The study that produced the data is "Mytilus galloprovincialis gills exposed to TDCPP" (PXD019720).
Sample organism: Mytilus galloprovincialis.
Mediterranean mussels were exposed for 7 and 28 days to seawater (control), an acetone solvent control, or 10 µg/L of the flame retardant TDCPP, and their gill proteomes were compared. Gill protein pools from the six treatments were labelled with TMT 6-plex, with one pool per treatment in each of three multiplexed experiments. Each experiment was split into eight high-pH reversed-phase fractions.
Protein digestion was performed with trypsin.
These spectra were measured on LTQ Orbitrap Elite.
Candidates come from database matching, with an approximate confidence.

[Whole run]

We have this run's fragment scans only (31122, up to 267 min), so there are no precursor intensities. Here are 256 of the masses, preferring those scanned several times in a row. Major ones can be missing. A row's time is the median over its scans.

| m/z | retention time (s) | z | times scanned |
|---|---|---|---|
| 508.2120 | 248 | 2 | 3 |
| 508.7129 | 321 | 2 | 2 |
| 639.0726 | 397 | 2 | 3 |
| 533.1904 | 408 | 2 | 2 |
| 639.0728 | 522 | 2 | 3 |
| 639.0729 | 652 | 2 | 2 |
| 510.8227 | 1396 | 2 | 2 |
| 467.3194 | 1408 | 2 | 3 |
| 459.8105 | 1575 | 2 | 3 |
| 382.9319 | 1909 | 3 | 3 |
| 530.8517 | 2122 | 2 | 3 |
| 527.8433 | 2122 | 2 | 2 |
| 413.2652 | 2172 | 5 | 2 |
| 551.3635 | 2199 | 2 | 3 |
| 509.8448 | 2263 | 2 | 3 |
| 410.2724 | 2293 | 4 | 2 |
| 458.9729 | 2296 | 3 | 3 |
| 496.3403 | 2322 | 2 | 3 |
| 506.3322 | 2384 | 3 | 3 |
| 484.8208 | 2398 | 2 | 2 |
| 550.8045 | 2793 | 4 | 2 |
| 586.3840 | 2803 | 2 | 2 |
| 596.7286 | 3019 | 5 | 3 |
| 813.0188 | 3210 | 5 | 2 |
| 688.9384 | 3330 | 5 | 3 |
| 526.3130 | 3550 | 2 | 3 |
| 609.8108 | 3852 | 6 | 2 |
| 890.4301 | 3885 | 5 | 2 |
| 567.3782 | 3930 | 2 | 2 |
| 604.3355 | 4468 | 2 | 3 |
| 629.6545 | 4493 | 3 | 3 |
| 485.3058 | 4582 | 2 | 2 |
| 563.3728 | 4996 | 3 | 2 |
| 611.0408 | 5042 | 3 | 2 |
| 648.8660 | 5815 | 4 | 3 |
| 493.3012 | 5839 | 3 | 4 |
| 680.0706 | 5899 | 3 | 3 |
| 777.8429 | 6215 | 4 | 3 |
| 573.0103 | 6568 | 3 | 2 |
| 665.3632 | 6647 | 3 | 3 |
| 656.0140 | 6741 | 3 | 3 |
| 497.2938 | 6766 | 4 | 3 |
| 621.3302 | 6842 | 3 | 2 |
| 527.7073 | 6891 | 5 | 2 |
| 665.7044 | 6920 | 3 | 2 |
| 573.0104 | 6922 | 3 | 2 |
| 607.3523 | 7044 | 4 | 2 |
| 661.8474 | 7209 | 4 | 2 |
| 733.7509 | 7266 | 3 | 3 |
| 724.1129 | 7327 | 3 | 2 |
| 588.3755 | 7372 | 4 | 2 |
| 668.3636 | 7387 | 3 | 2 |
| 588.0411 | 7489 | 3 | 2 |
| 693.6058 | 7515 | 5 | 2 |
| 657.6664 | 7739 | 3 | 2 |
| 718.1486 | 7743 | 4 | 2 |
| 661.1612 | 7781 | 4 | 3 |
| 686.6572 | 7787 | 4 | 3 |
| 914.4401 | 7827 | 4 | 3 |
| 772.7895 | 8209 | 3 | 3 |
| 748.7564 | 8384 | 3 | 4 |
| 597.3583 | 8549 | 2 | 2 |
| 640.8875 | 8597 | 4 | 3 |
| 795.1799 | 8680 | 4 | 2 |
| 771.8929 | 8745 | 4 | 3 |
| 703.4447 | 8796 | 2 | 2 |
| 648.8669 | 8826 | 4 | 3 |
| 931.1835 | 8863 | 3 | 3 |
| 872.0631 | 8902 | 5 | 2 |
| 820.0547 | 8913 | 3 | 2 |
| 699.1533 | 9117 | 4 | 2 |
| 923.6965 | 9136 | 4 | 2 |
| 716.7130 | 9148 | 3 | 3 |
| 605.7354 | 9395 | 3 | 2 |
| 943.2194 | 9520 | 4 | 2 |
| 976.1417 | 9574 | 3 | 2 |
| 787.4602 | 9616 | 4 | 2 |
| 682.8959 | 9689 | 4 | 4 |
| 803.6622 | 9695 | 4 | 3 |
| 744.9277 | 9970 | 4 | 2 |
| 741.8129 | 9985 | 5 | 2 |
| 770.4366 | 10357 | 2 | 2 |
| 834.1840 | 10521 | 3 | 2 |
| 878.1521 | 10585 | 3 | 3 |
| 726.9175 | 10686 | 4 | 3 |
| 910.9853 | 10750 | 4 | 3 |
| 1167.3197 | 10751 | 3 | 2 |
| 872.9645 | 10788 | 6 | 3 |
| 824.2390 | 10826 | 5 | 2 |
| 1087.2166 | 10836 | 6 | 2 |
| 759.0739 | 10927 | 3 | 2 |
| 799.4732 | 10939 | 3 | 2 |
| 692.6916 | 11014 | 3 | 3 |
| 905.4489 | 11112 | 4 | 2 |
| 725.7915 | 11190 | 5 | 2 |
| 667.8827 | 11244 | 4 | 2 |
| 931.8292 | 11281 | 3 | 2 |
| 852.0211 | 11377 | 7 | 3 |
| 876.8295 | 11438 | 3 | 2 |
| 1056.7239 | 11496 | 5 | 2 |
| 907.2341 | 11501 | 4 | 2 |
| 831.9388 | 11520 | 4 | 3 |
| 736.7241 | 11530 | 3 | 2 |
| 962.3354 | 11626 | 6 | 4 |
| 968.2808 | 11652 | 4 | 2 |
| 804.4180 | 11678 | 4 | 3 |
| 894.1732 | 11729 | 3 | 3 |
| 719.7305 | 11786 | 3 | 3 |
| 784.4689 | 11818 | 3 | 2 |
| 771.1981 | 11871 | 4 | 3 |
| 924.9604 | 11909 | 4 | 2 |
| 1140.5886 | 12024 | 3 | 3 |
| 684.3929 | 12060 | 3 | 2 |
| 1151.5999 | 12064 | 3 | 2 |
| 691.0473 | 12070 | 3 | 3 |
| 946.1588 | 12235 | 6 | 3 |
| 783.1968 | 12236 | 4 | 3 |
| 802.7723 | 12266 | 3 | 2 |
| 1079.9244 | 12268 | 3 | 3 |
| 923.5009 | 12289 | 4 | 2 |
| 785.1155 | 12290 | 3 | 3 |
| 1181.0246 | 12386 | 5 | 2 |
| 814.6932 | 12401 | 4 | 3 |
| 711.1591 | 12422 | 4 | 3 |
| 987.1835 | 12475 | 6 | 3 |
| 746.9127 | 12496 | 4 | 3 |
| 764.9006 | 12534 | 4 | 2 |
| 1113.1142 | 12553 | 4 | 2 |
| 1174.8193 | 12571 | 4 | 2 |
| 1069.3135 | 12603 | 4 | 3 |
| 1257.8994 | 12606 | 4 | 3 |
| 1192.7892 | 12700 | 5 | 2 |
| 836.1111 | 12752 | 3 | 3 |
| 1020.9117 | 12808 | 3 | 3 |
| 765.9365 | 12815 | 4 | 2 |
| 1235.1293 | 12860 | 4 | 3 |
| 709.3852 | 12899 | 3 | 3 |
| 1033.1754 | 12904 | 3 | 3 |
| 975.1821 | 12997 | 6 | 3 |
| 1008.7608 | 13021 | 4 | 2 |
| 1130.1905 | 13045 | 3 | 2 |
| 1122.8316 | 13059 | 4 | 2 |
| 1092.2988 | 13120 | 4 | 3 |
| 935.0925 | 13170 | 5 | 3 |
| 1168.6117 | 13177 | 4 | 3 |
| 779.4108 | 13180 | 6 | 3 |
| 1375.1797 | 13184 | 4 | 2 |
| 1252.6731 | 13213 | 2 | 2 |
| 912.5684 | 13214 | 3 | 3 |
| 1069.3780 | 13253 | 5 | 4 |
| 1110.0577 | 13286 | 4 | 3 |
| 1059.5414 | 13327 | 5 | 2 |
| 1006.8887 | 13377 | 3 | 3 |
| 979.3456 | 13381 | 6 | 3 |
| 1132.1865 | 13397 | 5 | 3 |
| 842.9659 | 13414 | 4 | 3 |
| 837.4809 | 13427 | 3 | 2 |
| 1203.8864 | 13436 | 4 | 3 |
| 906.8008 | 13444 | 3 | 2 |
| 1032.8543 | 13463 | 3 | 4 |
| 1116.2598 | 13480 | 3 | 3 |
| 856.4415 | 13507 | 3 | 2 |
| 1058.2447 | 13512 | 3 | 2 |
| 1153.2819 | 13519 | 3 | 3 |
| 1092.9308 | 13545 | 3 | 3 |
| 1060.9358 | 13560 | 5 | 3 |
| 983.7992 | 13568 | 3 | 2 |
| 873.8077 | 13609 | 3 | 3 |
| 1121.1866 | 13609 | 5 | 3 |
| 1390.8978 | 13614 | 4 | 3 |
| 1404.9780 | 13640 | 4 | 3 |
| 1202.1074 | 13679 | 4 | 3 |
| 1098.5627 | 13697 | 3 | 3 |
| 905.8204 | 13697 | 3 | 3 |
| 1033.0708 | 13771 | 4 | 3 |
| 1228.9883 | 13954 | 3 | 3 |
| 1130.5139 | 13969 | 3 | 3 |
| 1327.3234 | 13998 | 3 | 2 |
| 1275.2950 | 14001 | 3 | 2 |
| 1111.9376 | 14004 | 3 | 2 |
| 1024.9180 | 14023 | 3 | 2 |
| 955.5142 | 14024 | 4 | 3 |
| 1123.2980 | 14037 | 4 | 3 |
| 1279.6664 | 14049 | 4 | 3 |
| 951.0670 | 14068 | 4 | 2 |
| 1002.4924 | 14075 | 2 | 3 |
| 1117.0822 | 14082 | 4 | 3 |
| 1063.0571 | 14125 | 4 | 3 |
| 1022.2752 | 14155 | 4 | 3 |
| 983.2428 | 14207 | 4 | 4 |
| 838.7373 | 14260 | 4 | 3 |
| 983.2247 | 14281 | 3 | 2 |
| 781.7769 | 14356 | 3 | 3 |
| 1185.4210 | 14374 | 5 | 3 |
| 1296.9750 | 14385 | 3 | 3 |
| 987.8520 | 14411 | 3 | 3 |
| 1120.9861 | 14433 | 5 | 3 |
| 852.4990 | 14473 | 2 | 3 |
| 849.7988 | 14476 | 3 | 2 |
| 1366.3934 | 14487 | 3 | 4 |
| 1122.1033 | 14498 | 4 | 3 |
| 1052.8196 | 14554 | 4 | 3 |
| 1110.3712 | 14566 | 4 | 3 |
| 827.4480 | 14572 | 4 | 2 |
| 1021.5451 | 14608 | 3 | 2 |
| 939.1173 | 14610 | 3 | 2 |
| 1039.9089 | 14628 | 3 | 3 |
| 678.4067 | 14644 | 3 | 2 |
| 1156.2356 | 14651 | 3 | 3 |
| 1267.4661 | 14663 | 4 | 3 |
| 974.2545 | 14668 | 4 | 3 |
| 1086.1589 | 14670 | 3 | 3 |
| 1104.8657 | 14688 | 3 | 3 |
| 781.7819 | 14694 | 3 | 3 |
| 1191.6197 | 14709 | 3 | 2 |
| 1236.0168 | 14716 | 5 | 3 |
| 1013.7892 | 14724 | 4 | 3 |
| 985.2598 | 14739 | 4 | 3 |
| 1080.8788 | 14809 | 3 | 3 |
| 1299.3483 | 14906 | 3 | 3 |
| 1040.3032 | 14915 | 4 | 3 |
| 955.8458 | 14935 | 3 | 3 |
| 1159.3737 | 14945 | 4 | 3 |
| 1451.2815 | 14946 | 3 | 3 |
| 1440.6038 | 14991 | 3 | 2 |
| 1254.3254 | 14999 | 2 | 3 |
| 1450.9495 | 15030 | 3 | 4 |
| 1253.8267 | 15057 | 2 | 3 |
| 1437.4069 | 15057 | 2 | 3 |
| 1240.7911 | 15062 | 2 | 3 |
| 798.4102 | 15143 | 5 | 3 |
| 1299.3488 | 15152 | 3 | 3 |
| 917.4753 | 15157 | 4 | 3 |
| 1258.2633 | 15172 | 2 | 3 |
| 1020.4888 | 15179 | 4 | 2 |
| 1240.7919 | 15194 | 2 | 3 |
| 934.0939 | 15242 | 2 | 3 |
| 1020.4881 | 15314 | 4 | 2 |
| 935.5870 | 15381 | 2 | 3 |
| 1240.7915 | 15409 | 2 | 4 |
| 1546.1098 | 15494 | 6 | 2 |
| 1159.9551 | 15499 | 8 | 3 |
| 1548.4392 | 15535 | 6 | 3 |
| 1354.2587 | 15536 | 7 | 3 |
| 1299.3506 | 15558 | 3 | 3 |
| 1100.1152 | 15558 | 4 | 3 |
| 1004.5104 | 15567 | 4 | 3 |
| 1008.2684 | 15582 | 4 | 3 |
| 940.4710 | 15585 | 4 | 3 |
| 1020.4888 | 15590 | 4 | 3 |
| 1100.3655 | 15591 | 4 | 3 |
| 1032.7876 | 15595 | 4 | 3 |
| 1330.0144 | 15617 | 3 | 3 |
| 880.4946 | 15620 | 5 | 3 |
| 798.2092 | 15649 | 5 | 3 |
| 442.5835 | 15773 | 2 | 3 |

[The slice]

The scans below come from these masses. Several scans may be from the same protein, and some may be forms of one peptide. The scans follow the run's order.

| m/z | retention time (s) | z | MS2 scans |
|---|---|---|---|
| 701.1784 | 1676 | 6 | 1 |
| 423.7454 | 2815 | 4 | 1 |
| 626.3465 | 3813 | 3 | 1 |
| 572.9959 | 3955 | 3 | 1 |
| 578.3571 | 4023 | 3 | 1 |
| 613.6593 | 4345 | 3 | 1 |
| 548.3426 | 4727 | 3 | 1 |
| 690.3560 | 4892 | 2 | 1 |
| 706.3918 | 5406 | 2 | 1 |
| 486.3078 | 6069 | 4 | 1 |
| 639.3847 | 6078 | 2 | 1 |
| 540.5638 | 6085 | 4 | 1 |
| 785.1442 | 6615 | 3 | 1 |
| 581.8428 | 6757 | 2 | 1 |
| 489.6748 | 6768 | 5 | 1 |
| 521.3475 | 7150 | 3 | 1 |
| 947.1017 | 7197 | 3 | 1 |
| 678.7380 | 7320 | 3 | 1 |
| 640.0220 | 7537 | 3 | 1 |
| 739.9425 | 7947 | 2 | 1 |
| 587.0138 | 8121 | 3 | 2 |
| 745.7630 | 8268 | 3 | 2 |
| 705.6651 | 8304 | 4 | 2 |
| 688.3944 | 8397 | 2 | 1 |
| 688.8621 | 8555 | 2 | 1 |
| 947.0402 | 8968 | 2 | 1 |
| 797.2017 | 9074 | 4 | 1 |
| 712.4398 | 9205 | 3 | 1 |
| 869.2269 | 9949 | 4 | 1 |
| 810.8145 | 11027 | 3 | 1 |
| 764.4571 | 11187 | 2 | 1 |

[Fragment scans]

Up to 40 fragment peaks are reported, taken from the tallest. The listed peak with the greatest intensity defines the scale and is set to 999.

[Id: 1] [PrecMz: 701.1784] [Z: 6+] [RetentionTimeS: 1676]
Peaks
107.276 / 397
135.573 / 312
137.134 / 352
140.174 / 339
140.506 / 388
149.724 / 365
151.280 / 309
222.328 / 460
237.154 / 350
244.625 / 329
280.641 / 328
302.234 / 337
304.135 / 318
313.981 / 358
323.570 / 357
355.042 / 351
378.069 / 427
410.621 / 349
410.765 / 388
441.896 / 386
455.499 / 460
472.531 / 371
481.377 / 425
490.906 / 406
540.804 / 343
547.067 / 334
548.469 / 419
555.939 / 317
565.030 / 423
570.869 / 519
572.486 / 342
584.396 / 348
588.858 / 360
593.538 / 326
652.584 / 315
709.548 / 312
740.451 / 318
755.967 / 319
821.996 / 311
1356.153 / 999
Interpretation: unidentified

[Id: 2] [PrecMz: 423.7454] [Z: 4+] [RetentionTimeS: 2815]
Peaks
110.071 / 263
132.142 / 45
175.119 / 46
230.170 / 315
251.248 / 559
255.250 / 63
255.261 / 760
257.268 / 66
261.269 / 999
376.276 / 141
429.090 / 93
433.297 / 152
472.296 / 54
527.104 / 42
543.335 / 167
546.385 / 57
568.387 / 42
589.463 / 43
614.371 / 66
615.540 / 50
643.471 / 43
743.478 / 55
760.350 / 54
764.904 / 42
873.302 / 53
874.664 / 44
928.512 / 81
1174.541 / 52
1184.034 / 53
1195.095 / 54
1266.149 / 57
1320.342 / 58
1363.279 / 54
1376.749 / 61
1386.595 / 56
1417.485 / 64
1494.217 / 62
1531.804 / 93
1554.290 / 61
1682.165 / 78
Interpretation: (+229.16)-ELAAHGSHGGLGK(+229.16)
How sure: near certain
Fragment annotation:
ion	m/z
y1 +K(+229.16)	376.276
y2 +G	433.297
y3 +L	546.385
b2 +(+229.16)-EL	472.296
b3 +A	543.335
b4 +A	614.371
immonium H	110.071
tag ion	230.170

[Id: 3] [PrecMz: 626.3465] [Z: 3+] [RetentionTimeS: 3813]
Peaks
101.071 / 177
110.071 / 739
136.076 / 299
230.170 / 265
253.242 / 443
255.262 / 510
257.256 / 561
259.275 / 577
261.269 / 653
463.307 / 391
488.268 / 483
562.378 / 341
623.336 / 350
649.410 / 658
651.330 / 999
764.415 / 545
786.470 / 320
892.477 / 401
Interpretation: (+229.16)-GSNYIQAQHSVSK(+229.16)
How sure: near certain
Fragment annotation:
ion	m/z
y2 +SK(+229.16)	463.307
y3 +V	562.378
y4 +S	649.410
y5 +H	786.470
b3 +(+229.16)-GSN	488.268
b4 +Y	651.330
b5 +I	764.415
b6 +Q	892.477
a4	623.336
immonium Q	101.071
immonium H	110.071
immonium Y	136.076
tag ion	230.170

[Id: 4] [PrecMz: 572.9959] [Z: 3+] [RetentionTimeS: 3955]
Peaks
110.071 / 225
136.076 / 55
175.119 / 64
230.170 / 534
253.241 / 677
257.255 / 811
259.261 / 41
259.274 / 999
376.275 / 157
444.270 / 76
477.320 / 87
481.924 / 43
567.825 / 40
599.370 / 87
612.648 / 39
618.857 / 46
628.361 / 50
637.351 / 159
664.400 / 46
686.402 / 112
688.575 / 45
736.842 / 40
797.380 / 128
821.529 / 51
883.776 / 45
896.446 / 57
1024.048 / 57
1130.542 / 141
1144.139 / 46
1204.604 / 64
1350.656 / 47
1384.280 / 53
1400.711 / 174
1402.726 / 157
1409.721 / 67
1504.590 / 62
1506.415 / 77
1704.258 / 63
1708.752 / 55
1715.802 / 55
Interpretation: (+229.16)-K(+229.16)YAVC(+57.02)C(+57.02)TK(+229.16)
How sure: very likely
Fragment annotation:
ion	m/z
y1 +K(+229.16)	376.275
y2 +T	477.320
y3 +C(+57.02)	637.351
y4 +C(+57.02)	797.380
y5 +V	896.446
y7 +YA	1130.542
b3 +(+229.16)-K(+229.16)YA	821.529
immonium Y	136.076
tag ion	230.170

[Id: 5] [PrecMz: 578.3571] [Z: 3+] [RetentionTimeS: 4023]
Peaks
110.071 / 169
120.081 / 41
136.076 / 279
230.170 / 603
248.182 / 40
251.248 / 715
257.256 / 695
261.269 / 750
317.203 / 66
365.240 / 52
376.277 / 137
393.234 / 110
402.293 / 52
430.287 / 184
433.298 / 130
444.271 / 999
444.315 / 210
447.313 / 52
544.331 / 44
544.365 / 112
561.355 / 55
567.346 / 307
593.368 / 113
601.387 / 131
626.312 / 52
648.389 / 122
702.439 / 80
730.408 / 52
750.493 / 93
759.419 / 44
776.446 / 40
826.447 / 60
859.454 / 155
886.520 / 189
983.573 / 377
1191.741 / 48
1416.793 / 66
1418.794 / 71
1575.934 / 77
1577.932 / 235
Interpretation: (+229.16)-YK(+229.16)PPSTGPAK(+229.16)
How sure: near certain
Fragment annotation:
ion	m/z
y1 +K(+229.16)	376.277
y2 +A	447.313
y3 +P	544.365
y4 +G	601.387
y5 +T	702.439
y7 +PS	886.520
y8 +P	983.573
b1 +(+229.16)-Y	393.234
b2 +K(+229.16)	750.493
y2-NH3	430.287
a1	365.240
immonium Y	136.076
tag ion	230.170

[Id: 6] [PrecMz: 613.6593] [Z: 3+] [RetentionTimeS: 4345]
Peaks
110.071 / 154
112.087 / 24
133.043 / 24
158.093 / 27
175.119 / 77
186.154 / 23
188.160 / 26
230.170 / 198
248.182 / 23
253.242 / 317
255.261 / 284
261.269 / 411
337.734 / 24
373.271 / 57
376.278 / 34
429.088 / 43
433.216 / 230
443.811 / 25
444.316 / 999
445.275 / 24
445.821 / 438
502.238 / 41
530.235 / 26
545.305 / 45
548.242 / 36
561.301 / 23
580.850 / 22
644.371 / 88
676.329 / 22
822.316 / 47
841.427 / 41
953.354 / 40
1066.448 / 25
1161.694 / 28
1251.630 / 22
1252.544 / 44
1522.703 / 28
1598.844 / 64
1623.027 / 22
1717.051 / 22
Interpretation: (+229.16)-K(+229.16)SVLMNC(+57.02)N(+0.98)GNSR
How sure: very likely
Fragment annotation:
ion	m/z
y1 +R	175.119
y4 +GNS	433.216
y5 +N(+0.98)	548.242
y7 +NC(+57.02)	822.316
y8 +M	953.354
y9 +L	1066.448
y11 +SV	1252.544
b2 2+ +(+229.16)-K(+229.16)S	337.734
b4 2+ +VL	443.811
y1-NH3	158.093
y5-H2O	530.235
immonium R-NH3	112.087
immonium C(cam)	133.043
tag ion	230.170

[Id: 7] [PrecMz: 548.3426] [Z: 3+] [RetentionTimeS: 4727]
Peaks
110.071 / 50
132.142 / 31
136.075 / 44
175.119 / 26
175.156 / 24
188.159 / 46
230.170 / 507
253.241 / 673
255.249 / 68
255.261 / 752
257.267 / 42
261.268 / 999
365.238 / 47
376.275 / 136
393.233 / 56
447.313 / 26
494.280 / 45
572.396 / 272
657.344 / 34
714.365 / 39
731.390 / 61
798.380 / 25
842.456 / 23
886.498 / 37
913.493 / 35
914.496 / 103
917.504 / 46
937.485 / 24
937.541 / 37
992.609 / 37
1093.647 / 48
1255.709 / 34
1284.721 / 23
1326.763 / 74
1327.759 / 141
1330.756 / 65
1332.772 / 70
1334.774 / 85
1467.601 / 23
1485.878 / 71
Interpretation: (+229.16)-YTYGK(+229.16)PVK(+229.16)
How sure: very likely
Fragment annotation:
ion	m/z
y1 +K(+229.16)	376.275
y3 +PV	572.396
b1 +(+229.16)-Y	393.233
b2 +T	494.280
b3 +Y	657.344
b4 +G	714.365
a1	365.238
immonium Y	136.075
tag ion	230.170

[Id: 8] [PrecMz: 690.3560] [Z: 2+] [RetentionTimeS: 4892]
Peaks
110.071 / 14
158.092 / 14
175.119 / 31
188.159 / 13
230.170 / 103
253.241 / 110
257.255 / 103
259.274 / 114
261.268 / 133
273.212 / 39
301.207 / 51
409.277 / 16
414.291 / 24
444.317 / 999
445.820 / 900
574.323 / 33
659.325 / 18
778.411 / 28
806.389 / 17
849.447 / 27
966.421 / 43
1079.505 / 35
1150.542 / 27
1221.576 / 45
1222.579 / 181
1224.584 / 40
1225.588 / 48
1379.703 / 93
Interpretation: (+229.16)-AIC(+57.02)FGANGGQR
How sure: very likely
Fragment annotation:
ion	m/z
y1 +R	175.119
y7	659.325
y8 +F	806.389
y9 +C(+57.02)	966.421
y10 +I	1079.505
b1 +(+229.16)-A	301.207
b2 +I	414.291
b3 +C(+57.02)	574.323
b5 +FG	778.411
b6 +A	849.447
y1-NH3	158.092
a1	273.212
parent	1379.703
tag ion	230.170

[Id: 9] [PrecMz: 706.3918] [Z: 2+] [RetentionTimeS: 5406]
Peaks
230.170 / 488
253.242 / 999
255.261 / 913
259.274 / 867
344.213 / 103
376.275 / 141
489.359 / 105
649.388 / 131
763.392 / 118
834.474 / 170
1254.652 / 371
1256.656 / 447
Interpretation: (+229.16)-NSFGQC(+57.02)LK(+229.16)
How sure: near certain
Fragment annotation:
ion	m/z
y1 +K(+229.16)	376.275
y2 +L	489.359
y3 +C(+57.02)	649.388
y5 +GQ	834.474
b1 +(+229.16)-N	344.213
b5	763.392
tag ion	230.170

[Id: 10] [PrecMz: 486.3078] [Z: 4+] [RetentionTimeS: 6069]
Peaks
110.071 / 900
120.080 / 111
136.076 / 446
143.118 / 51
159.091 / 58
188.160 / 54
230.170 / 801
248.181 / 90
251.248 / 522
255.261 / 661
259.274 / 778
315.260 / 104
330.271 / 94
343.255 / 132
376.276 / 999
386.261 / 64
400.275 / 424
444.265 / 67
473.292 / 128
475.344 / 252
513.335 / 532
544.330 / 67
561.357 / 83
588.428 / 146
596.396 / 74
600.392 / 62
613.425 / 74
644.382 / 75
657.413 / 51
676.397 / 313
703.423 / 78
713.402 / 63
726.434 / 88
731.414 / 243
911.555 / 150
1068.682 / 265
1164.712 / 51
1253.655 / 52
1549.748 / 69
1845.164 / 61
Interpretation: (+229.16)-IGPVK(+229.16)DVVYHK(+229.16)
How sure: near certain
Fragment annotation:
ion	m/z
y1 +K(+229.16)	376.276
y2 +H	513.335
y3 +Y	676.397
b1 +(+229.16)-I	343.255
b2 +G	400.275
b4 +PV	596.396
b6 +K(+229.16)D	1068.682
a1	315.260
int K(+229.16)D	473.292
immonium H	110.071
immonium Y	136.076
tag ion	230.170

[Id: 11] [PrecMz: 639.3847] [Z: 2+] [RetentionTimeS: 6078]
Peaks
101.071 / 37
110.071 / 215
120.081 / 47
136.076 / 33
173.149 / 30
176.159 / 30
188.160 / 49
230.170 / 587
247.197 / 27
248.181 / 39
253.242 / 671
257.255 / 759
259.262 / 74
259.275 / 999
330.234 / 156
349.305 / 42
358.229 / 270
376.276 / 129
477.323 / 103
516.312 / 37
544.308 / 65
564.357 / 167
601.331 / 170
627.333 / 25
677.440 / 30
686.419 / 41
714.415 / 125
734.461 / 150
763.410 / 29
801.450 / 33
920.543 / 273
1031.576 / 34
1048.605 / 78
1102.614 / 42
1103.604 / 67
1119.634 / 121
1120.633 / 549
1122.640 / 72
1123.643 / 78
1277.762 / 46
Interpretation: (+229.16)-QWGISTK(+229.16)
How sure: near certain
Fragment annotation:
ion	m/z
y1 +K(+229.16)	376.276
y2 +T	477.323
y3 +S	564.357
y4 +I	677.440
y5 +G	734.461
y6 +W	920.543
b1 +(+229.16)-Q	358.229
b2 +W	544.308
b3 +G	601.331
b4 +I	714.415
b5 +S	801.450
a1	330.234
a2	516.312
a4	686.419
parent	1277.762
immonium Q	101.071
tag ion	230.170

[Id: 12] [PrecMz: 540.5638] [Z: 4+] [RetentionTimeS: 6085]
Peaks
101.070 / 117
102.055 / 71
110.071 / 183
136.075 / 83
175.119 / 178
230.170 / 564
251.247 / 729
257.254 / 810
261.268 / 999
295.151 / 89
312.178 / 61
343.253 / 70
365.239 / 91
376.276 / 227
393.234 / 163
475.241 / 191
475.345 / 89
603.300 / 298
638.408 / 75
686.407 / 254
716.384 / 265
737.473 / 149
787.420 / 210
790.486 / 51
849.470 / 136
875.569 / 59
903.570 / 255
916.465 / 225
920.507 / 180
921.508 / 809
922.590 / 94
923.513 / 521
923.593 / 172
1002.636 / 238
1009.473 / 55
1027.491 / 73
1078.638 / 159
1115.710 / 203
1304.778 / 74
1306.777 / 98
Interpretation: (+229.16)-K(+229.16)TGGTVLQEALQYHR
How sure: near certain
Fragment annotation:
ion	m/z
y1 +R	175.119
y2 +H	312.178
y3 +Y	475.241
y4 +Q	603.300
y5 +L	716.384
y6 +A	787.420
y7 +E	916.465
b5	903.570
b6 +V	1002.636
b7 +L	1115.710
y2-NH3	295.151
y8-NH3	1027.491
a5	875.569
immonium Q	101.070
immonium E	102.055
immonium H	110.071
immonium Y	136.075
tag ion	230.170

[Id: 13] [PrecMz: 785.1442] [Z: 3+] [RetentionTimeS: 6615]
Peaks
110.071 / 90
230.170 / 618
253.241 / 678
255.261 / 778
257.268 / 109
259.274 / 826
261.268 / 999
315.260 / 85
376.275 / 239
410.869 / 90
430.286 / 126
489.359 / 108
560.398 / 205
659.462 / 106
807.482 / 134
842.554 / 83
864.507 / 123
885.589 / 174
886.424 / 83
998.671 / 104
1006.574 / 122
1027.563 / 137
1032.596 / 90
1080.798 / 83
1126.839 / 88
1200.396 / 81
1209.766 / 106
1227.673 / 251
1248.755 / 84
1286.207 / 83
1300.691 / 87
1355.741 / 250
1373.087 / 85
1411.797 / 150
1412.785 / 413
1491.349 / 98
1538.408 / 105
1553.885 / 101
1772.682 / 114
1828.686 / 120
Interpretation: (+229.16)-GQLK(+229.16)LPNQNENVALK(+229.16)
How sure: near certain
Fragment annotation:
ion	m/z
y1 +K(+229.16)	376.275
y2 +L	489.359
y3 +A	560.398
y4 +V	659.462
y10	1355.741
b4	885.589
b5 +L	998.671
b7 +PN	1209.766
tag ion	230.170

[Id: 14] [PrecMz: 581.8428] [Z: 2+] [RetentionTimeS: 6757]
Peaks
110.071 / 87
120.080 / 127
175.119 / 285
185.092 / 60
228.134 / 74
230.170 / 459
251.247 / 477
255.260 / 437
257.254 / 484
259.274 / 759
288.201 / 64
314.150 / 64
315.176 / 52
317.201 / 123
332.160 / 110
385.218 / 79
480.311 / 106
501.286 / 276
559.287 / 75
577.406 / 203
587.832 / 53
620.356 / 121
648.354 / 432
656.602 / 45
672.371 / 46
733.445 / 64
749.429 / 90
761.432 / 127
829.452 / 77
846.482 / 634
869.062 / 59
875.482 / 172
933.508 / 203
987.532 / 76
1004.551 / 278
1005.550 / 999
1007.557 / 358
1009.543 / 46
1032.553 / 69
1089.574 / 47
Interpretation: (+229.16)-SPSFINLR
How sure: near certain
Fragment annotation:
ion	m/z
y1 +R	175.119
y2 +L	288.201
y6	749.429
y7 +P	846.482
b1 +(+229.16)-S	317.201
b3 +PS	501.286
b4 +F	648.354
b5 +I	761.432
b6 +N	875.482
y3-NH3	385.218
y7-NH3	829.452
a4	620.356
a5	733.445
int PSF-H2O	314.150
int PSF	332.160
int PSFIN	559.287
int PSFINL	672.371
immonium F	120.080
tag ion	230.170

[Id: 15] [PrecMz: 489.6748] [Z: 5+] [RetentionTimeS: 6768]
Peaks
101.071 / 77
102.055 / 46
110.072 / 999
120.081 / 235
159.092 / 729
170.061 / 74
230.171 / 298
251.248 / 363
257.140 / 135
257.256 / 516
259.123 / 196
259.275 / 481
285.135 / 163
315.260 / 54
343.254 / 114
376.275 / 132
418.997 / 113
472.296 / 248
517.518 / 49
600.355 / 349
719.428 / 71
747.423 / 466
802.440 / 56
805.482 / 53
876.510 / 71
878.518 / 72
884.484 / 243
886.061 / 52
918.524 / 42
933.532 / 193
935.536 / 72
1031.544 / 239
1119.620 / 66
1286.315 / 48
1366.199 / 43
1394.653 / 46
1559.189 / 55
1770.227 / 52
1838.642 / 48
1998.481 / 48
Interpretation: (+229.16)-LEQFHFHWGANDK(+229.16)K(+229.16)
How sure: near certain
Fragment annotation:
ion	m/z
y1 +K(+229.16)	376.275
b1 +(+229.16)-L	343.254
b2 +E	472.296
b3 +Q	600.355
b4 +F	747.423
b5 +H	884.484
b6 +F	1031.544
a1	315.260
a4	719.428
int FH-CO	257.140
int FH	285.135
immonium Q	101.071
immonium E	102.055
immonium H	110.072
immonium F	120.081
immonium W	159.092
tag ion	230.171

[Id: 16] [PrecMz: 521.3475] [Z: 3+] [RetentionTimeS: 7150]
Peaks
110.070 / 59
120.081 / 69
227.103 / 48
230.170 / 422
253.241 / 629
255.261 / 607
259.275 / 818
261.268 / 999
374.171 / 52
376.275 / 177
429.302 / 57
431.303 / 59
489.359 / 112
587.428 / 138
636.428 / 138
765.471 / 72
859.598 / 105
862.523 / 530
Interpretation: (+229.16)-K(+229.16)IPEFLK(+229.16)
How sure: near certain
Fragment annotation:
ion	m/z
y1 +K(+229.16)	376.275
y2 +L	489.359
y3 +F	636.428
y4 +E	765.471
y5 +P	862.523
b1 +(+229.16)-K(+229.16)	587.428
int PEF	374.171
immonium F	120.081
tag ion	230.170

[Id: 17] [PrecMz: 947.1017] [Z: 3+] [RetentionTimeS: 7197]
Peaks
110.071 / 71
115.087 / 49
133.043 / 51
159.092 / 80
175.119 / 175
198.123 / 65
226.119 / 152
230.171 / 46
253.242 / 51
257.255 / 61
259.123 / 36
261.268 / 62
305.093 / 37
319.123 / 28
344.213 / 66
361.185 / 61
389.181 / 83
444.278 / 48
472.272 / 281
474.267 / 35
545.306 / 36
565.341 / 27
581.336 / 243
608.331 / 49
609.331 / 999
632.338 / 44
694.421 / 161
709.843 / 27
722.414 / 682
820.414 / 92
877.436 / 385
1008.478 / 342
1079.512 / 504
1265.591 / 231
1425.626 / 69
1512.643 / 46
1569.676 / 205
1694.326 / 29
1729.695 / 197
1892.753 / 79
Interpretation: (+229.16)-NQHIPQYC(+57.02)GSC(+57.02)WAMGSTSALADR
How sure: near certain
Fragment annotation:
ion	m/z
y1 +R	175.119
y3 +AD	361.185
y4 +L	474.267
y5 +A	545.306
y6 +S	632.338
y8 +ST	820.414
y9 +G	877.436
y10 +M	1008.478
y11 +A	1079.512
y12 +W	1265.591
y13 +C(+57.02)	1425.626
y14 +S	1512.643
y15 +G	1569.676
y16 +C(+57.02)	1729.695
b1 +(+229.16)-N	344.213
b2 +Q	472.272
b3 +H	609.331
b4 +I	722.414
a2	444.278
a3	581.336
a4	694.421
int PQ-CO	198.123
int PQ	226.119
int C(+57.02)GS	305.093
int PQY	389.181
immonium H	110.071
immonium C(cam)	133.043
immonium W	159.092
tag ion	230.171

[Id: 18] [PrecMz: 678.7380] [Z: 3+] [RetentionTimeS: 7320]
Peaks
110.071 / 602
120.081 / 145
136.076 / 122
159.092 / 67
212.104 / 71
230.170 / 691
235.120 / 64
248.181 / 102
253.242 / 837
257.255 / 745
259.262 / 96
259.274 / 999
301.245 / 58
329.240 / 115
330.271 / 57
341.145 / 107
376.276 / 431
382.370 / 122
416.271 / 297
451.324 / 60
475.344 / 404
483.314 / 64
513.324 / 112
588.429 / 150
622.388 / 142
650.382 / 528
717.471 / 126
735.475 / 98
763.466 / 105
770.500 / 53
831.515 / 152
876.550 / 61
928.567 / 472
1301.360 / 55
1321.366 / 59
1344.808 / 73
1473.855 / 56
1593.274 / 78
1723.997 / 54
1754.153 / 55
Interpretation: (+229.16)-VSPHLLTEPNEIVK(+229.16)
How sure: near certain
Fragment annotation:
ion	m/z
y1 +K(+229.16)	376.276
y2 +V	475.344
y3 +I	588.429
y4 +E	717.471
y5 +N	831.515
y6 +P	928.567
b1 +(+229.16)-V	329.240
b2 +S	416.271
b3 +P	513.324
b4 +H	650.382
b5 +L	763.466
b6 +L	876.550
a1	301.245
a4	622.388
a5	735.475
int PN	212.104
int PH	235.120
int EPN	341.145
immonium H	110.071
tag ion	230.170

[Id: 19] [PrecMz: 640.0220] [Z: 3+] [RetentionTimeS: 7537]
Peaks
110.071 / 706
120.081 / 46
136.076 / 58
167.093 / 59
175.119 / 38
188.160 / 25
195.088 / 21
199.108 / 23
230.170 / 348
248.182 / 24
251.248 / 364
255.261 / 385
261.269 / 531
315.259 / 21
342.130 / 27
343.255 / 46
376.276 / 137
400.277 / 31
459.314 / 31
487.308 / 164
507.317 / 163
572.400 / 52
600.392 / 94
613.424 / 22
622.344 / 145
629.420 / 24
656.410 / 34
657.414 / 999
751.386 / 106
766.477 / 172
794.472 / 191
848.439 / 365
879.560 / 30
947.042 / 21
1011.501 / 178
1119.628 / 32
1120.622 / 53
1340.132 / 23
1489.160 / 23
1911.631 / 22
Interpretation: (+229.16)-IGSIGHIYPEDMK(+229.16)
How sure: near certain
Fragment annotation:
ion	m/z
y1 +K(+229.16)	376.276
y2 +M	507.317
y3 +D	622.344
y4 +E	751.386
y5 +P	848.439
y6 +Y	1011.501
b1 +(+229.16)-I	343.255
b2 +G	400.277
b3 +S	487.308
b4 +I	600.392
b5 +G	657.414
b6 +H	794.472
a1	315.259
a3	459.314
a4	572.400
a5	629.420
a6	766.477
int GH-CO	167.093
int GH	195.088
int PED	342.130
immonium H	110.071
immonium Y	136.076
tag ion	230.170

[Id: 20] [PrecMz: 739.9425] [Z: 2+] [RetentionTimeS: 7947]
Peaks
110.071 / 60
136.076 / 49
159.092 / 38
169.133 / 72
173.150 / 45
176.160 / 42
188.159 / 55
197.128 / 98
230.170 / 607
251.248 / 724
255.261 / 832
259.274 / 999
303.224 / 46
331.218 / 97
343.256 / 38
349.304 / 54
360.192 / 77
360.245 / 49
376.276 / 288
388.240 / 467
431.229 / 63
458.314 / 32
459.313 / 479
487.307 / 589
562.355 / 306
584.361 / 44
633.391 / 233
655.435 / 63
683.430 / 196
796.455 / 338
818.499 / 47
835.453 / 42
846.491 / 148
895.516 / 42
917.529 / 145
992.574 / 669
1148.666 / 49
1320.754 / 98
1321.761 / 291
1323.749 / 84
Interpretation: (+229.16)-TGVPVYAWK(+229.16)
How sure: near certain
Fragment annotation:
ion	m/z
y1 +K(+229.16)	376.276
y2 +W	562.355
y3 +A	633.391
y4 +Y	796.455
y5 +V	895.516
y6 +P	992.574
y8 +GV	1148.666
b1 +(+229.16)-T	331.218
b2 +G	388.240
b3 +V	487.307
b4 +P	584.361
b5 +V	683.430
b6 +Y	846.491
b7 +A	917.529
a1	303.224
a2	360.245
a3	459.313
a5	655.435
a6	818.499
int VP-CO	169.133
int VP	197.128
int PVY	360.192
int PVYA	431.229
immonium Y	136.076
immonium W	159.092
tag ion	230.170

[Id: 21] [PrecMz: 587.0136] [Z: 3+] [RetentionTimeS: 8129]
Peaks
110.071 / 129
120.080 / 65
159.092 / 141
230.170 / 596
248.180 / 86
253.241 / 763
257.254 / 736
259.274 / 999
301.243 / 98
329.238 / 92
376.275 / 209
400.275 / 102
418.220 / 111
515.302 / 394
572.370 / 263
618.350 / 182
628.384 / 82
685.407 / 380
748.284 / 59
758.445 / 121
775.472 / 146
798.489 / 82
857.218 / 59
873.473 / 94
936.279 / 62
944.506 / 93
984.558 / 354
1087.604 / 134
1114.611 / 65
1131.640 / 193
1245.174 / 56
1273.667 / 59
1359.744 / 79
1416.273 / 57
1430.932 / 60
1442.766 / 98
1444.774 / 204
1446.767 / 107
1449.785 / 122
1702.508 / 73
Interpretation: (+229.16)-VADIGLADWGRK(+229.16)
How sure: near certain
Fragment annotation:
ion	m/z
y1 +K(+229.16)	376.275
y4 +WGR	775.472
y8	1131.640
y10 +DI	1359.744
b1 +(+229.16)-V	329.238
b2 +A	400.275
b3 +D	515.302
b4 +I	628.384
b5 +G	685.407
b6 +L	798.489
b8 +AD	984.558
y3-NH3	572.370
y4-NH3	758.445
y5-NH3	873.473
y6-NH3	944.506
y8-NH3	1114.611
a1	301.243
immonium W	159.092
tag ion	230.170

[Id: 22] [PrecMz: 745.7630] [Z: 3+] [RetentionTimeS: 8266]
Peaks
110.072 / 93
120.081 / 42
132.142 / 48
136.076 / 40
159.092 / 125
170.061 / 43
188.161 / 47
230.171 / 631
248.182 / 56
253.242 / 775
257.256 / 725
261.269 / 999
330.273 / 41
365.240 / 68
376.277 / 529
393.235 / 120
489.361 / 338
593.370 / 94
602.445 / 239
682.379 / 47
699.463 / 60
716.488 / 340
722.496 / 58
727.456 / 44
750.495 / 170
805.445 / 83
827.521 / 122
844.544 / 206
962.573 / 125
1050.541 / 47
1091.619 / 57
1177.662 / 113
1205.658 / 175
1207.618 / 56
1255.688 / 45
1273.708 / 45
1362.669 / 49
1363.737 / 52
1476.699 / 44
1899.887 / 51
Interpretation: (+229.16)-YK(+229.16)PDENWQNLIK(+229.16)
How sure: near certain
Fragment annotation:
ion	m/z
y1 +K(+229.16)	376.277
y2 +I	489.361
y3 +L	602.445
y4 +N	716.488
y5 +Q	844.544
y8 +ENW	1273.708
b1 +(+229.16)-Y	393.235
b2 +K(+229.16)	750.495
b4 +PD	962.573
b5 +E	1091.619
b6 +N	1205.658
y4-NH3	699.463
y5-NH3	827.521
a1	365.240
a2	722.496
a6	1177.662
immonium Y	136.076
immonium W	159.092
tag ion	230.171

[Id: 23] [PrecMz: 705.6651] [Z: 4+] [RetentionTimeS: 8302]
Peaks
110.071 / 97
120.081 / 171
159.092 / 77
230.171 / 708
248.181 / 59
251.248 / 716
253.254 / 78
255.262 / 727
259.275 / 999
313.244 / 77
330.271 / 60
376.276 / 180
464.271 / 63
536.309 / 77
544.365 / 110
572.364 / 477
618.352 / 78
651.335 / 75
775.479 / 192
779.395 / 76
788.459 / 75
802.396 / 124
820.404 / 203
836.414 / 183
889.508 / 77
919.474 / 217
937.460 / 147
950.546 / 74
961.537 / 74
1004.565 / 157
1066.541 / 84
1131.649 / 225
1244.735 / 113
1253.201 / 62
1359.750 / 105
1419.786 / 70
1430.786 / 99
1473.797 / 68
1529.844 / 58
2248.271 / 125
Relative to scan 21, this peptide measures about 1060.61 Da heavier. Shared peaks include scan 21's y1, y4, y8 and y10.
Interpretation: (+42.01)-TAK(+229.16)PTYK(+229.16)VADIGLADWGRK(+229.16)
How sure: near certain
Fragment annotation:
ion	m/z
y1 +K(+229.16)	376.276
y4 +WGR	775.479
y6 +AD	961.537
y8 +GL	1131.649
y9 +I	1244.735
y10 +D	1359.750
y11 +A	1430.786
y12 +V	1529.844
y16	2248.271
b3 +(+42.01)-TAK(+229.16)	572.364
b10 2+	788.459
a3	544.365
immonium W	159.092
tag ion	230.171

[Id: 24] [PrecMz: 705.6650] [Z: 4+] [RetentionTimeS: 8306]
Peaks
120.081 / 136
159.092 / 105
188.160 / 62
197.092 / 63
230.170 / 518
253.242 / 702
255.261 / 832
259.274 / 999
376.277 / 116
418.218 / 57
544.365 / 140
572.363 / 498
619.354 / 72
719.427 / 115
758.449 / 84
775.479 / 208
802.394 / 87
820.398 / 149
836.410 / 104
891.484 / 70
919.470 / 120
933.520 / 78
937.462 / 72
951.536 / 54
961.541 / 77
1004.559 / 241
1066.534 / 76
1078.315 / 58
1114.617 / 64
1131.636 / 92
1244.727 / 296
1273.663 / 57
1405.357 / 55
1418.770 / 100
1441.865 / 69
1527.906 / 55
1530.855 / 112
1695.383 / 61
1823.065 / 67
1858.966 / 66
The same precursor as scan 23 and at about the same time. Shared peaks include that scan's b3, y1, y4, y6, y8 and y9.
Interpretation: (+42.01)-TAK(+229.16)PTYK(+229.16)VADIGLADWGRK(+229.16)
How sure: very likely
Fragment annotation:
ion	m/z
y1 +K(+229.16)	376.277
y4 +WGR	775.479
y6 +AD	961.541
y8 +GL	1131.636
y9 +I	1244.727
b3 +(+42.01)-TAK(+229.16)	572.363
b6 +PTY	933.520
y4-NH3	758.449
y8-NH3	1114.617
b2-H2O	197.092
a3	544.365
int K(+229.16)PTY	719.427
immonium W	159.092
tag ion	230.170

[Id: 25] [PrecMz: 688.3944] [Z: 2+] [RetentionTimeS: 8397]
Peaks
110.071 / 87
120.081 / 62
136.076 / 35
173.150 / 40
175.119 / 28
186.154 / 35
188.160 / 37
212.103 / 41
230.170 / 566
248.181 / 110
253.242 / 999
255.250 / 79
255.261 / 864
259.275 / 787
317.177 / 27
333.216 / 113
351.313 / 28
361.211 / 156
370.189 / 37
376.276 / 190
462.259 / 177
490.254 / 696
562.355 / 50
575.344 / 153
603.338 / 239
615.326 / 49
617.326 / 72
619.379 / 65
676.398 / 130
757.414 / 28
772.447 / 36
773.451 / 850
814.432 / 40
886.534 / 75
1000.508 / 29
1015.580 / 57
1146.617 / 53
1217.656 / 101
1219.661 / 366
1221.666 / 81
Interpretation: (+229.16)-MELPGGWK(+229.16)
How sure: near certain
Fragment annotation:
ion	m/z
y1 +K(+229.16)	376.276
y2 +W	562.355
y3 +G	619.379
y4 +G	676.398
y5 +P	773.451
y6 +L	886.534
y7 +E	1015.580
b1 +(+229.16)-M	361.211
b2 +E	490.254
b3 +L	603.338
b5 +PG	757.414
b6 +G	814.432
b7 +W	1000.508
a1	333.216
a2	462.259
a3	575.344
int PGG	212.103
tag ion	230.170

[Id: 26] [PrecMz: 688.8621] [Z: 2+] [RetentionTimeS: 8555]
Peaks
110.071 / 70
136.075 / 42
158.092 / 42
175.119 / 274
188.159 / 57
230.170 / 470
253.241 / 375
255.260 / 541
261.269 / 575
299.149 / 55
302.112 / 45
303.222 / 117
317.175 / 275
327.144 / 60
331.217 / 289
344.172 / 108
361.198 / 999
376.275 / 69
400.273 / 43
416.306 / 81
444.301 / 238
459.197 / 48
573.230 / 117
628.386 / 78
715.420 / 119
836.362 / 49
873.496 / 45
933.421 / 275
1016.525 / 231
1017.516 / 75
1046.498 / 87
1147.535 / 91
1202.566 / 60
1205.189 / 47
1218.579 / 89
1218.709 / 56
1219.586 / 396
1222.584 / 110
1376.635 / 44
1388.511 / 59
Interpretation: (+229.16)-TLPSSWDWR
How sure: near certain
Fragment annotation:
ion	m/z
y1 +R	175.119
y2 +W	361.198
y6	836.362
y7 +P	933.421
y8 +L	1046.498
b1 +(+229.16)-T	331.217
b2 +L	444.301
b4 +PS	628.386
b5 +S	715.420
b7 +WD	1016.525
y1-NH3	158.092
y2-NH3	344.172
y3-NH3	459.197
a1	303.222
a2	416.306
int WD	302.112
int PSSWD	573.230
tag ion	230.170

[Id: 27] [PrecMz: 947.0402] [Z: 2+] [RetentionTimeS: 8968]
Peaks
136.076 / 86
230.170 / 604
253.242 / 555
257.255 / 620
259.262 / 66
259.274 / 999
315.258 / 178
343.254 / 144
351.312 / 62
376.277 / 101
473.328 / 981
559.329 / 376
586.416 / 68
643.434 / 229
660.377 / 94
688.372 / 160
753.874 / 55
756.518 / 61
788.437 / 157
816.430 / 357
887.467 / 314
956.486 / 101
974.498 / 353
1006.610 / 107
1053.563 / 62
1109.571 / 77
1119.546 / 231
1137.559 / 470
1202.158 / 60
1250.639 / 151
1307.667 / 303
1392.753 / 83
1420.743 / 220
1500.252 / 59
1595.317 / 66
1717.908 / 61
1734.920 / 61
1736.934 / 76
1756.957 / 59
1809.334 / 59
Interpretation: (+229.16)-LTDEQASYLGLPK(+229.16)
How sure: near certain
Fragment annotation:
ion	m/z
y1 +K(+229.16)	376.277
y2 +P	473.328
y3 +L	586.416
y4 +G	643.434
y5 +L	756.518
y7 +SY	1006.610
b1 +(+229.16)-L	343.254
b3 +TD	559.329
b4 +E	688.372
b5 +Q	816.430
b6 +A	887.467
b7 +S	974.498
b8 +Y	1137.559
b9 +L	1250.639
b10 +G	1307.667
b11 +L	1420.743
b7-H2O	956.486
b8-H2O	1119.546
a1	315.258
a4	660.377
a5	788.437
a8	1109.571
a11	1392.753
immonium Y	136.076
tag ion	230.170

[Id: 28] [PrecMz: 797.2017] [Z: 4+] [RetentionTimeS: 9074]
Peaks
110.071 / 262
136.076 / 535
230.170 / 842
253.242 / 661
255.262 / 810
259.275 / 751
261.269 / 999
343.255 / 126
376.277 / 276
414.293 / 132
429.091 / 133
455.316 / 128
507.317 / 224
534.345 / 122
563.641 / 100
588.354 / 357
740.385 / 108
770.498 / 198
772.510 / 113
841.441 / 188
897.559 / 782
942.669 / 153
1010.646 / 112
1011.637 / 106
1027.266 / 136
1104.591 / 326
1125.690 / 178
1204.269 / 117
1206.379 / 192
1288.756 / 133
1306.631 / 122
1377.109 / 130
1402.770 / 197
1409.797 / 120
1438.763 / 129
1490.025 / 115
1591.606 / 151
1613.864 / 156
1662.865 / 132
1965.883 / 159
Interpretation: (+229.16)-LASSPLVINYNPEPK(+229.16)PEVMNTGK(+229.16)
How sure: very likely
Fragment annotation:
ion	m/z
y1 +K(+229.16)	376.277
y3 +TG	534.345
y8	1104.591
b1 +(+229.16)-L	343.255
b2 +A	414.293
b4 +SS	588.354
b7 +PLV	897.559
b8 +I	1010.646
immonium Y	136.076
tag ion	230.170

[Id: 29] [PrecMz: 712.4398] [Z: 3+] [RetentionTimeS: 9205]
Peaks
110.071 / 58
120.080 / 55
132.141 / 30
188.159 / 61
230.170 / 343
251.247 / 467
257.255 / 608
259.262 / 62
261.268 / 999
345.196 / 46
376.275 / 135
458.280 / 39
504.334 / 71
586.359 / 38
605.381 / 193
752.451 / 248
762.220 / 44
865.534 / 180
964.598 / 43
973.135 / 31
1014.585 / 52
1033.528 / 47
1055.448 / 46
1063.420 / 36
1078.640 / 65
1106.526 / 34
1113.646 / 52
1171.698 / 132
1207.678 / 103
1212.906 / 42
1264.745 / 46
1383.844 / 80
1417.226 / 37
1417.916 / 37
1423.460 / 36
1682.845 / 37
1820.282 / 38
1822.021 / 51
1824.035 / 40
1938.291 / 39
Interpretation: (+229.16)-DLK(+229.16)LENVLFTQK(+229.16)
How sure: near certain
Fragment annotation:
ion	m/z
y1 +K(+229.16)	376.275
y2 +Q	504.334
y3 +T	605.381
y4 +F	752.451
y5 +L	865.534
y6 +V	964.598
y7 +N	1078.640
y8 +E	1207.678
b1 +(+229.16)-D	345.196
b2 +L	458.280
b6	1171.698
b6 2+	586.359
b8 +VL	1383.844
immonium F	120.080
tag ion	230.170

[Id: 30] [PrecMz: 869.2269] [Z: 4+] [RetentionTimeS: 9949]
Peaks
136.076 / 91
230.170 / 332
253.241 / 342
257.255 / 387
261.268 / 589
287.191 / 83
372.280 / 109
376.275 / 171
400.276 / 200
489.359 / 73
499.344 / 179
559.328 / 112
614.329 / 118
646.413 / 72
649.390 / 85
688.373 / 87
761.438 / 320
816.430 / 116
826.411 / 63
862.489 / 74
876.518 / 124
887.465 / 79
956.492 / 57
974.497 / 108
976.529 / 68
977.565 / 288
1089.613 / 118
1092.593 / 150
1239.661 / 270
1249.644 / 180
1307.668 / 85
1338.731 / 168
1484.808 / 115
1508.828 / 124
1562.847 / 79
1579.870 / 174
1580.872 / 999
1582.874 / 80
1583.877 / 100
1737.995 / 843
Against scan 27, this peptide measures about 1580.81 Da heavier. The peaks in common include scan 27's b3, b4, b5, b6, b7 and b10.
Interpretation: (+229.16)-LTDEQASYLGLPK(+229.16)DGPFK(+229.16)PDIYRY
How sure: very likely
Fragment annotation:
ion	m/z
y4	614.329
y6 +PD	826.411
y10	1484.808
b3 +(+229.16)-LTD	559.328
b4 +E	688.373
b5 +Q	816.430
b6 +A	887.465
b7 +S	974.497
b10 +YLG	1307.668
b7-H2O	956.492
immonium Y	136.076
tag ion	230.170

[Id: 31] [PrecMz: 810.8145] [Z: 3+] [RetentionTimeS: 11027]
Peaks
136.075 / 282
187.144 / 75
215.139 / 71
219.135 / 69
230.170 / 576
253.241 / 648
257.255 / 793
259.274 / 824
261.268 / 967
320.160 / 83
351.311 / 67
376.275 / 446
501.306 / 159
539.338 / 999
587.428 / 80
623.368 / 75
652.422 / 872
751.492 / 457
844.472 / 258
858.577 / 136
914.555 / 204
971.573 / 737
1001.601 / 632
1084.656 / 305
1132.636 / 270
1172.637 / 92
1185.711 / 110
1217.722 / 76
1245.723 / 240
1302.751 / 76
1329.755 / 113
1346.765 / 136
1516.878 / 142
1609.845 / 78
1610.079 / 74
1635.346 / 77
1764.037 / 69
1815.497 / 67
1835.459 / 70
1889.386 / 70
Interpretation: (+229.16)-K(+229.16)EGLDMLTIGYVIYK(+229.16)
How sure: near certain
Fragment annotation:
ion	m/z
y1 +K(+229.16)	376.275
y2 +Y	539.338
y3 +I	652.422
y4 +V	751.492
y5 +Y	914.555
y6 +G	971.573
y7 +I	1084.656
y8 +T	1185.711
b1 +(+229.16)-K(+229.16)	587.428
b5	1001.601
b5 2+	501.306
b6 +M	1132.636
b7 +L	1245.723
b7 2+	623.368
b8 +T	1346.765
b10 +IG	1516.878
b8-NH3	1329.755
int LT-CO	187.144
int LT	215.139
int GYV	320.160
immonium Y	136.075
tag ion	230.170

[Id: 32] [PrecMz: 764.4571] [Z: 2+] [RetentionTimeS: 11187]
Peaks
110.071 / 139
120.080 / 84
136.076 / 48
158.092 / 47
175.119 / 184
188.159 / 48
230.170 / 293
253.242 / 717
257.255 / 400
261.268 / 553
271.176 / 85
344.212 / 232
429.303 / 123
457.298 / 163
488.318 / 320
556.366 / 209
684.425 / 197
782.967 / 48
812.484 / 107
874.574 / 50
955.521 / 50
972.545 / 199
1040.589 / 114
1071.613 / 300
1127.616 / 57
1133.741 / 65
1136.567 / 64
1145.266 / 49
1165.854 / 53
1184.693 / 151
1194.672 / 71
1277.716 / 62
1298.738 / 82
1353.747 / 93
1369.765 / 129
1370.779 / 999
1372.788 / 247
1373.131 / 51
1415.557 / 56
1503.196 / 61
Interpretation: (+229.16)-NIVQQLDSILR
How sure: near certain
Fragment annotation:
ion	m/z
y1 +R	175.119
y4 +SIL	488.318
y8	972.545
y9 +V	1071.613
y10 +I	1184.693
b1 +(+229.16)-N	344.212
b2 +I	457.298
b3 +V	556.366
b4 +Q	684.425
b5 +Q	812.484
b7 +LD	1040.589
b8 +S	1127.616
y1-NH3	158.092
y2-NH3	271.176
y8-NH3	955.521
a2	429.303
tag ion	230.170

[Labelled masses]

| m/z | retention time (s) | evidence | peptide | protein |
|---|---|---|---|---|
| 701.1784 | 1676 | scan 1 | unknown | - |
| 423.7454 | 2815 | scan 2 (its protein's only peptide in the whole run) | (+229.16)-ELAAHGSHGGLGK(+229.16) | Uncharacterized protein (A0A3L5TRE2) (rests on one peptide) |
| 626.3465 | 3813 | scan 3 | (+229.16)-GSNYIQAQHSVSK(+229.16) | Phosphatidylinositol-4,5-bisphosphate 3-kinase (A0A8B6BRR8) |
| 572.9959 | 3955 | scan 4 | (+229.16)-K(+229.16)YAVC(+57.02)C(+57.02)TK(+229.16) | Protein kinase domain-containing protein (A0A8B6DNX4) |
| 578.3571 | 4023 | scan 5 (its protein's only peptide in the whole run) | (+229.16)-YK(+229.16)PPSTGPAK(+229.16) | Domain of unknown function with conserved HDNR motif domain-containing protein (A0A8B6EUB7) (rests on one peptide) |
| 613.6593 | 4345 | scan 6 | (+229.16)-K(+229.16)SVLMNC(+57.02)N(+0.98)GNSR | Alanine--glyoxylate aminotransferase (A0A8B6CXJ2) |
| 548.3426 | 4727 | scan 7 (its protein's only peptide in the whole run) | (+229.16)-YTYGK(+229.16)PVK(+229.16) | Uncharacterized protein (A0A8B6BNE8) (rests on one peptide) |
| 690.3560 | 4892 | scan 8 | (+229.16)-AIC(+57.02)FGANGGQR | Receptor-interacting serine/threonine-protein kinase 5 (A0A8B6D3Z5) |
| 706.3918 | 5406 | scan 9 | (+229.16)-NSFGQC(+57.02)LK(+229.16) | Lipocalin/cytosolic fatty-acid binding domain-containing protein (A0A8B6DQX4) |
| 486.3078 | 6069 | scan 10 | (+229.16)-IGPVK(+229.16)DVVYHK(+229.16) | LIM zinc-binding domain-containing protein (A0A8B6G3C6) |
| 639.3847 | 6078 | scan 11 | (+229.16)-QWGISTK(+229.16) | Protein kinase domain-containing protein (A0A8B6DNX4) |
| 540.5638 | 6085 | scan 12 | (+229.16)-K(+229.16)TGGTVLQEALQYHR | Receptor-interacting serine/threonine-protein kinase 5 (A0A8B6D3Z5) |
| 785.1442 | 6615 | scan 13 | (+229.16)-GQLK(+229.16)LPNQNENVALK(+229.16) | Receptor-interacting serine/threonine-protein kinase 5 (A0A8B6D3Z5) |
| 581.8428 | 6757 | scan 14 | (+229.16)-SPSFINLR | Calpain, invertebrate (A0A8B6BV54) |
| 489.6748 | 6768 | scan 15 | (+229.16)-LEQFHFHWGANDK(+229.16)K(+229.16) | Carbonic anhydrase (A0A8B6EJ38) |
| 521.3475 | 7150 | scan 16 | (+229.16)-K(+229.16)IPEFLK(+229.16) | Receptor-interacting serine/threonine-protein kinase 5 (A0A8B6D3Z5) |
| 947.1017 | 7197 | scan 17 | (+229.16)-NQHIPQYC(+57.02)GSC(+57.02)WAMGSTSALADR | cathepsin X (A0A8B6BG46) |
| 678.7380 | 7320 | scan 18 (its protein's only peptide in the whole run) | (+229.16)-VSPHLLTEPNEIVK(+229.16) | TIP41-like protein (A0A8B6DPH9) (rests on one peptide) |
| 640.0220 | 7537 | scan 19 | (+229.16)-IGSIGHIYPEDMK(+229.16) | Alanine--glyoxylate aminotransferase (A0A8B6CXJ2) |
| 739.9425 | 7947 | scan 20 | (+229.16)-TGVPVYAWK(+229.16) | Adenosylhomocysteinase (A0A8B6DSL8) |
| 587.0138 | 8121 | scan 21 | (+229.16)-VADIGLADWGRK(+229.16) | Adenosylhomocysteinase (A0A8B6DSL8) |
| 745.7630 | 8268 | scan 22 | (+229.16)-YK(+229.16)PDENWQNLIK(+229.16) | Receptor-interacting serine/threonine-protein kinase 5 (A0A8B6D3Z5) |
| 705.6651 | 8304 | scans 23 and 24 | (+42.01)-TAK(+229.16)PTYK(+229.16)VADIGLADWGRK(+229.16) | Adenosylhomocysteinase (A0A8B6DSL8) |
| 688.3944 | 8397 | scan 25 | (+229.16)-MELPGGWK(+229.16) | Lipocalin/cytosolic fatty-acid binding domain-containing protein (A0A8B6DQX4) |
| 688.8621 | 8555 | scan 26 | (+229.16)-TLPSSWDWR | cathepsin X (A0A8B6BG46) |
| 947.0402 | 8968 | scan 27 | (+229.16)-LTDEQASYLGLPK(+229.16) | Adenosylhomocysteinase (A0A8B6DSL8) |
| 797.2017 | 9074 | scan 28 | (+229.16)-LASSPLVINYNPEPK(+229.16)PEVMNTGK(+229.16) | Carbonic anhydrase (A0A8B6EJ38) |
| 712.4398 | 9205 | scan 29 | (+229.16)-DLK(+229.16)LENVLFTQK(+229.16) | Protein kinase domain-containing protein (A0A8B6DNX4) |
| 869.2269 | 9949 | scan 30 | (+229.16)-LTDEQASYLGLPK(+229.16)DGPFK(+229.16)PDIYRY | Adenosylhomocysteinase (A0A8B6DSL8) |
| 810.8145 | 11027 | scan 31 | (+229.16)-K(+229.16)EGLDMLTIGYVIYK(+229.16) | Calpain, invertebrate (A0A8B6BV54) |
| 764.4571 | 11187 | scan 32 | (+229.16)-NIVQQLDSILR | Phosphatidylinositol-4,5-bisphosphate 3-kinase (A0A8B6BRR8) |

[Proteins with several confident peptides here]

- Scans 3 and 32: 2 peptides of Phosphatidylinositol-4,5-bisphosphate 3-kinase (MGAL_10B022355, A0A8B6BRR8). These scans cover residues 127-139 and 533-543 of its 1069 residues.
- Scans 4, 11 and 29: 3 peptides of Protein kinase domain-containing protein (MGAL_10B041998, A0A8B6DNX4). These scans cover residues 31-37, 175-182 and 844-855 of its 981 residues.
- Scans 6 and 19: 2 peptides of Alanine--glyoxylate aminotransferase (MGAL_10B063802, A0A8B6CXJ2). These scans cover residues 256-267 and 387-399 of its 417 residues.
- Scans 8, 12, 13, 16 and 22: 5 peptides of Receptor-interacting serine/threonine-protein kinase 5 (MGAL_10B022199, A0A8B6D3Z5). These scans cover residues 61-75, 175-185, 618-624, 699-713 and 928-939 of its 965 residues.
- Scans 9 and 25: 2 peptides of Lipocalin/cytosolic fatty-acid binding domain-containing protein (MGAL_10B080599, A0A8B6DQX4). These scans cover residues 75-82 and 99-106 of its 140 residues.
- Scans 14 and 31: 2 peptides of Calpain, invertebrate (MGAL_10B085742, A0A8B6BV54). These scans cover residues 325-339 and 362-369 of its 410 residues.
- Scans 15 and 28: 2 peptides of Carbonic anhydrase (MGAL_10B056344, A0A8B6EJ38). These scans cover residues 42-64 and 87-100 of its 255 residues.
- Scans 17 and 26: 2 peptides of cathepsin X (MGAL_10B003539, A0A8B6BG46). These scans cover residues 57-65 and 78-100 of its 305 residues.
- Scans 20, 21, 23, 24, 27 and 30: 5 peptides of Adenosylhomocysteinase (MGAL_10B091492, A0A8B6DSL8). These scans cover residues 2-20, 95-103 and 410-433 of its 433 residues.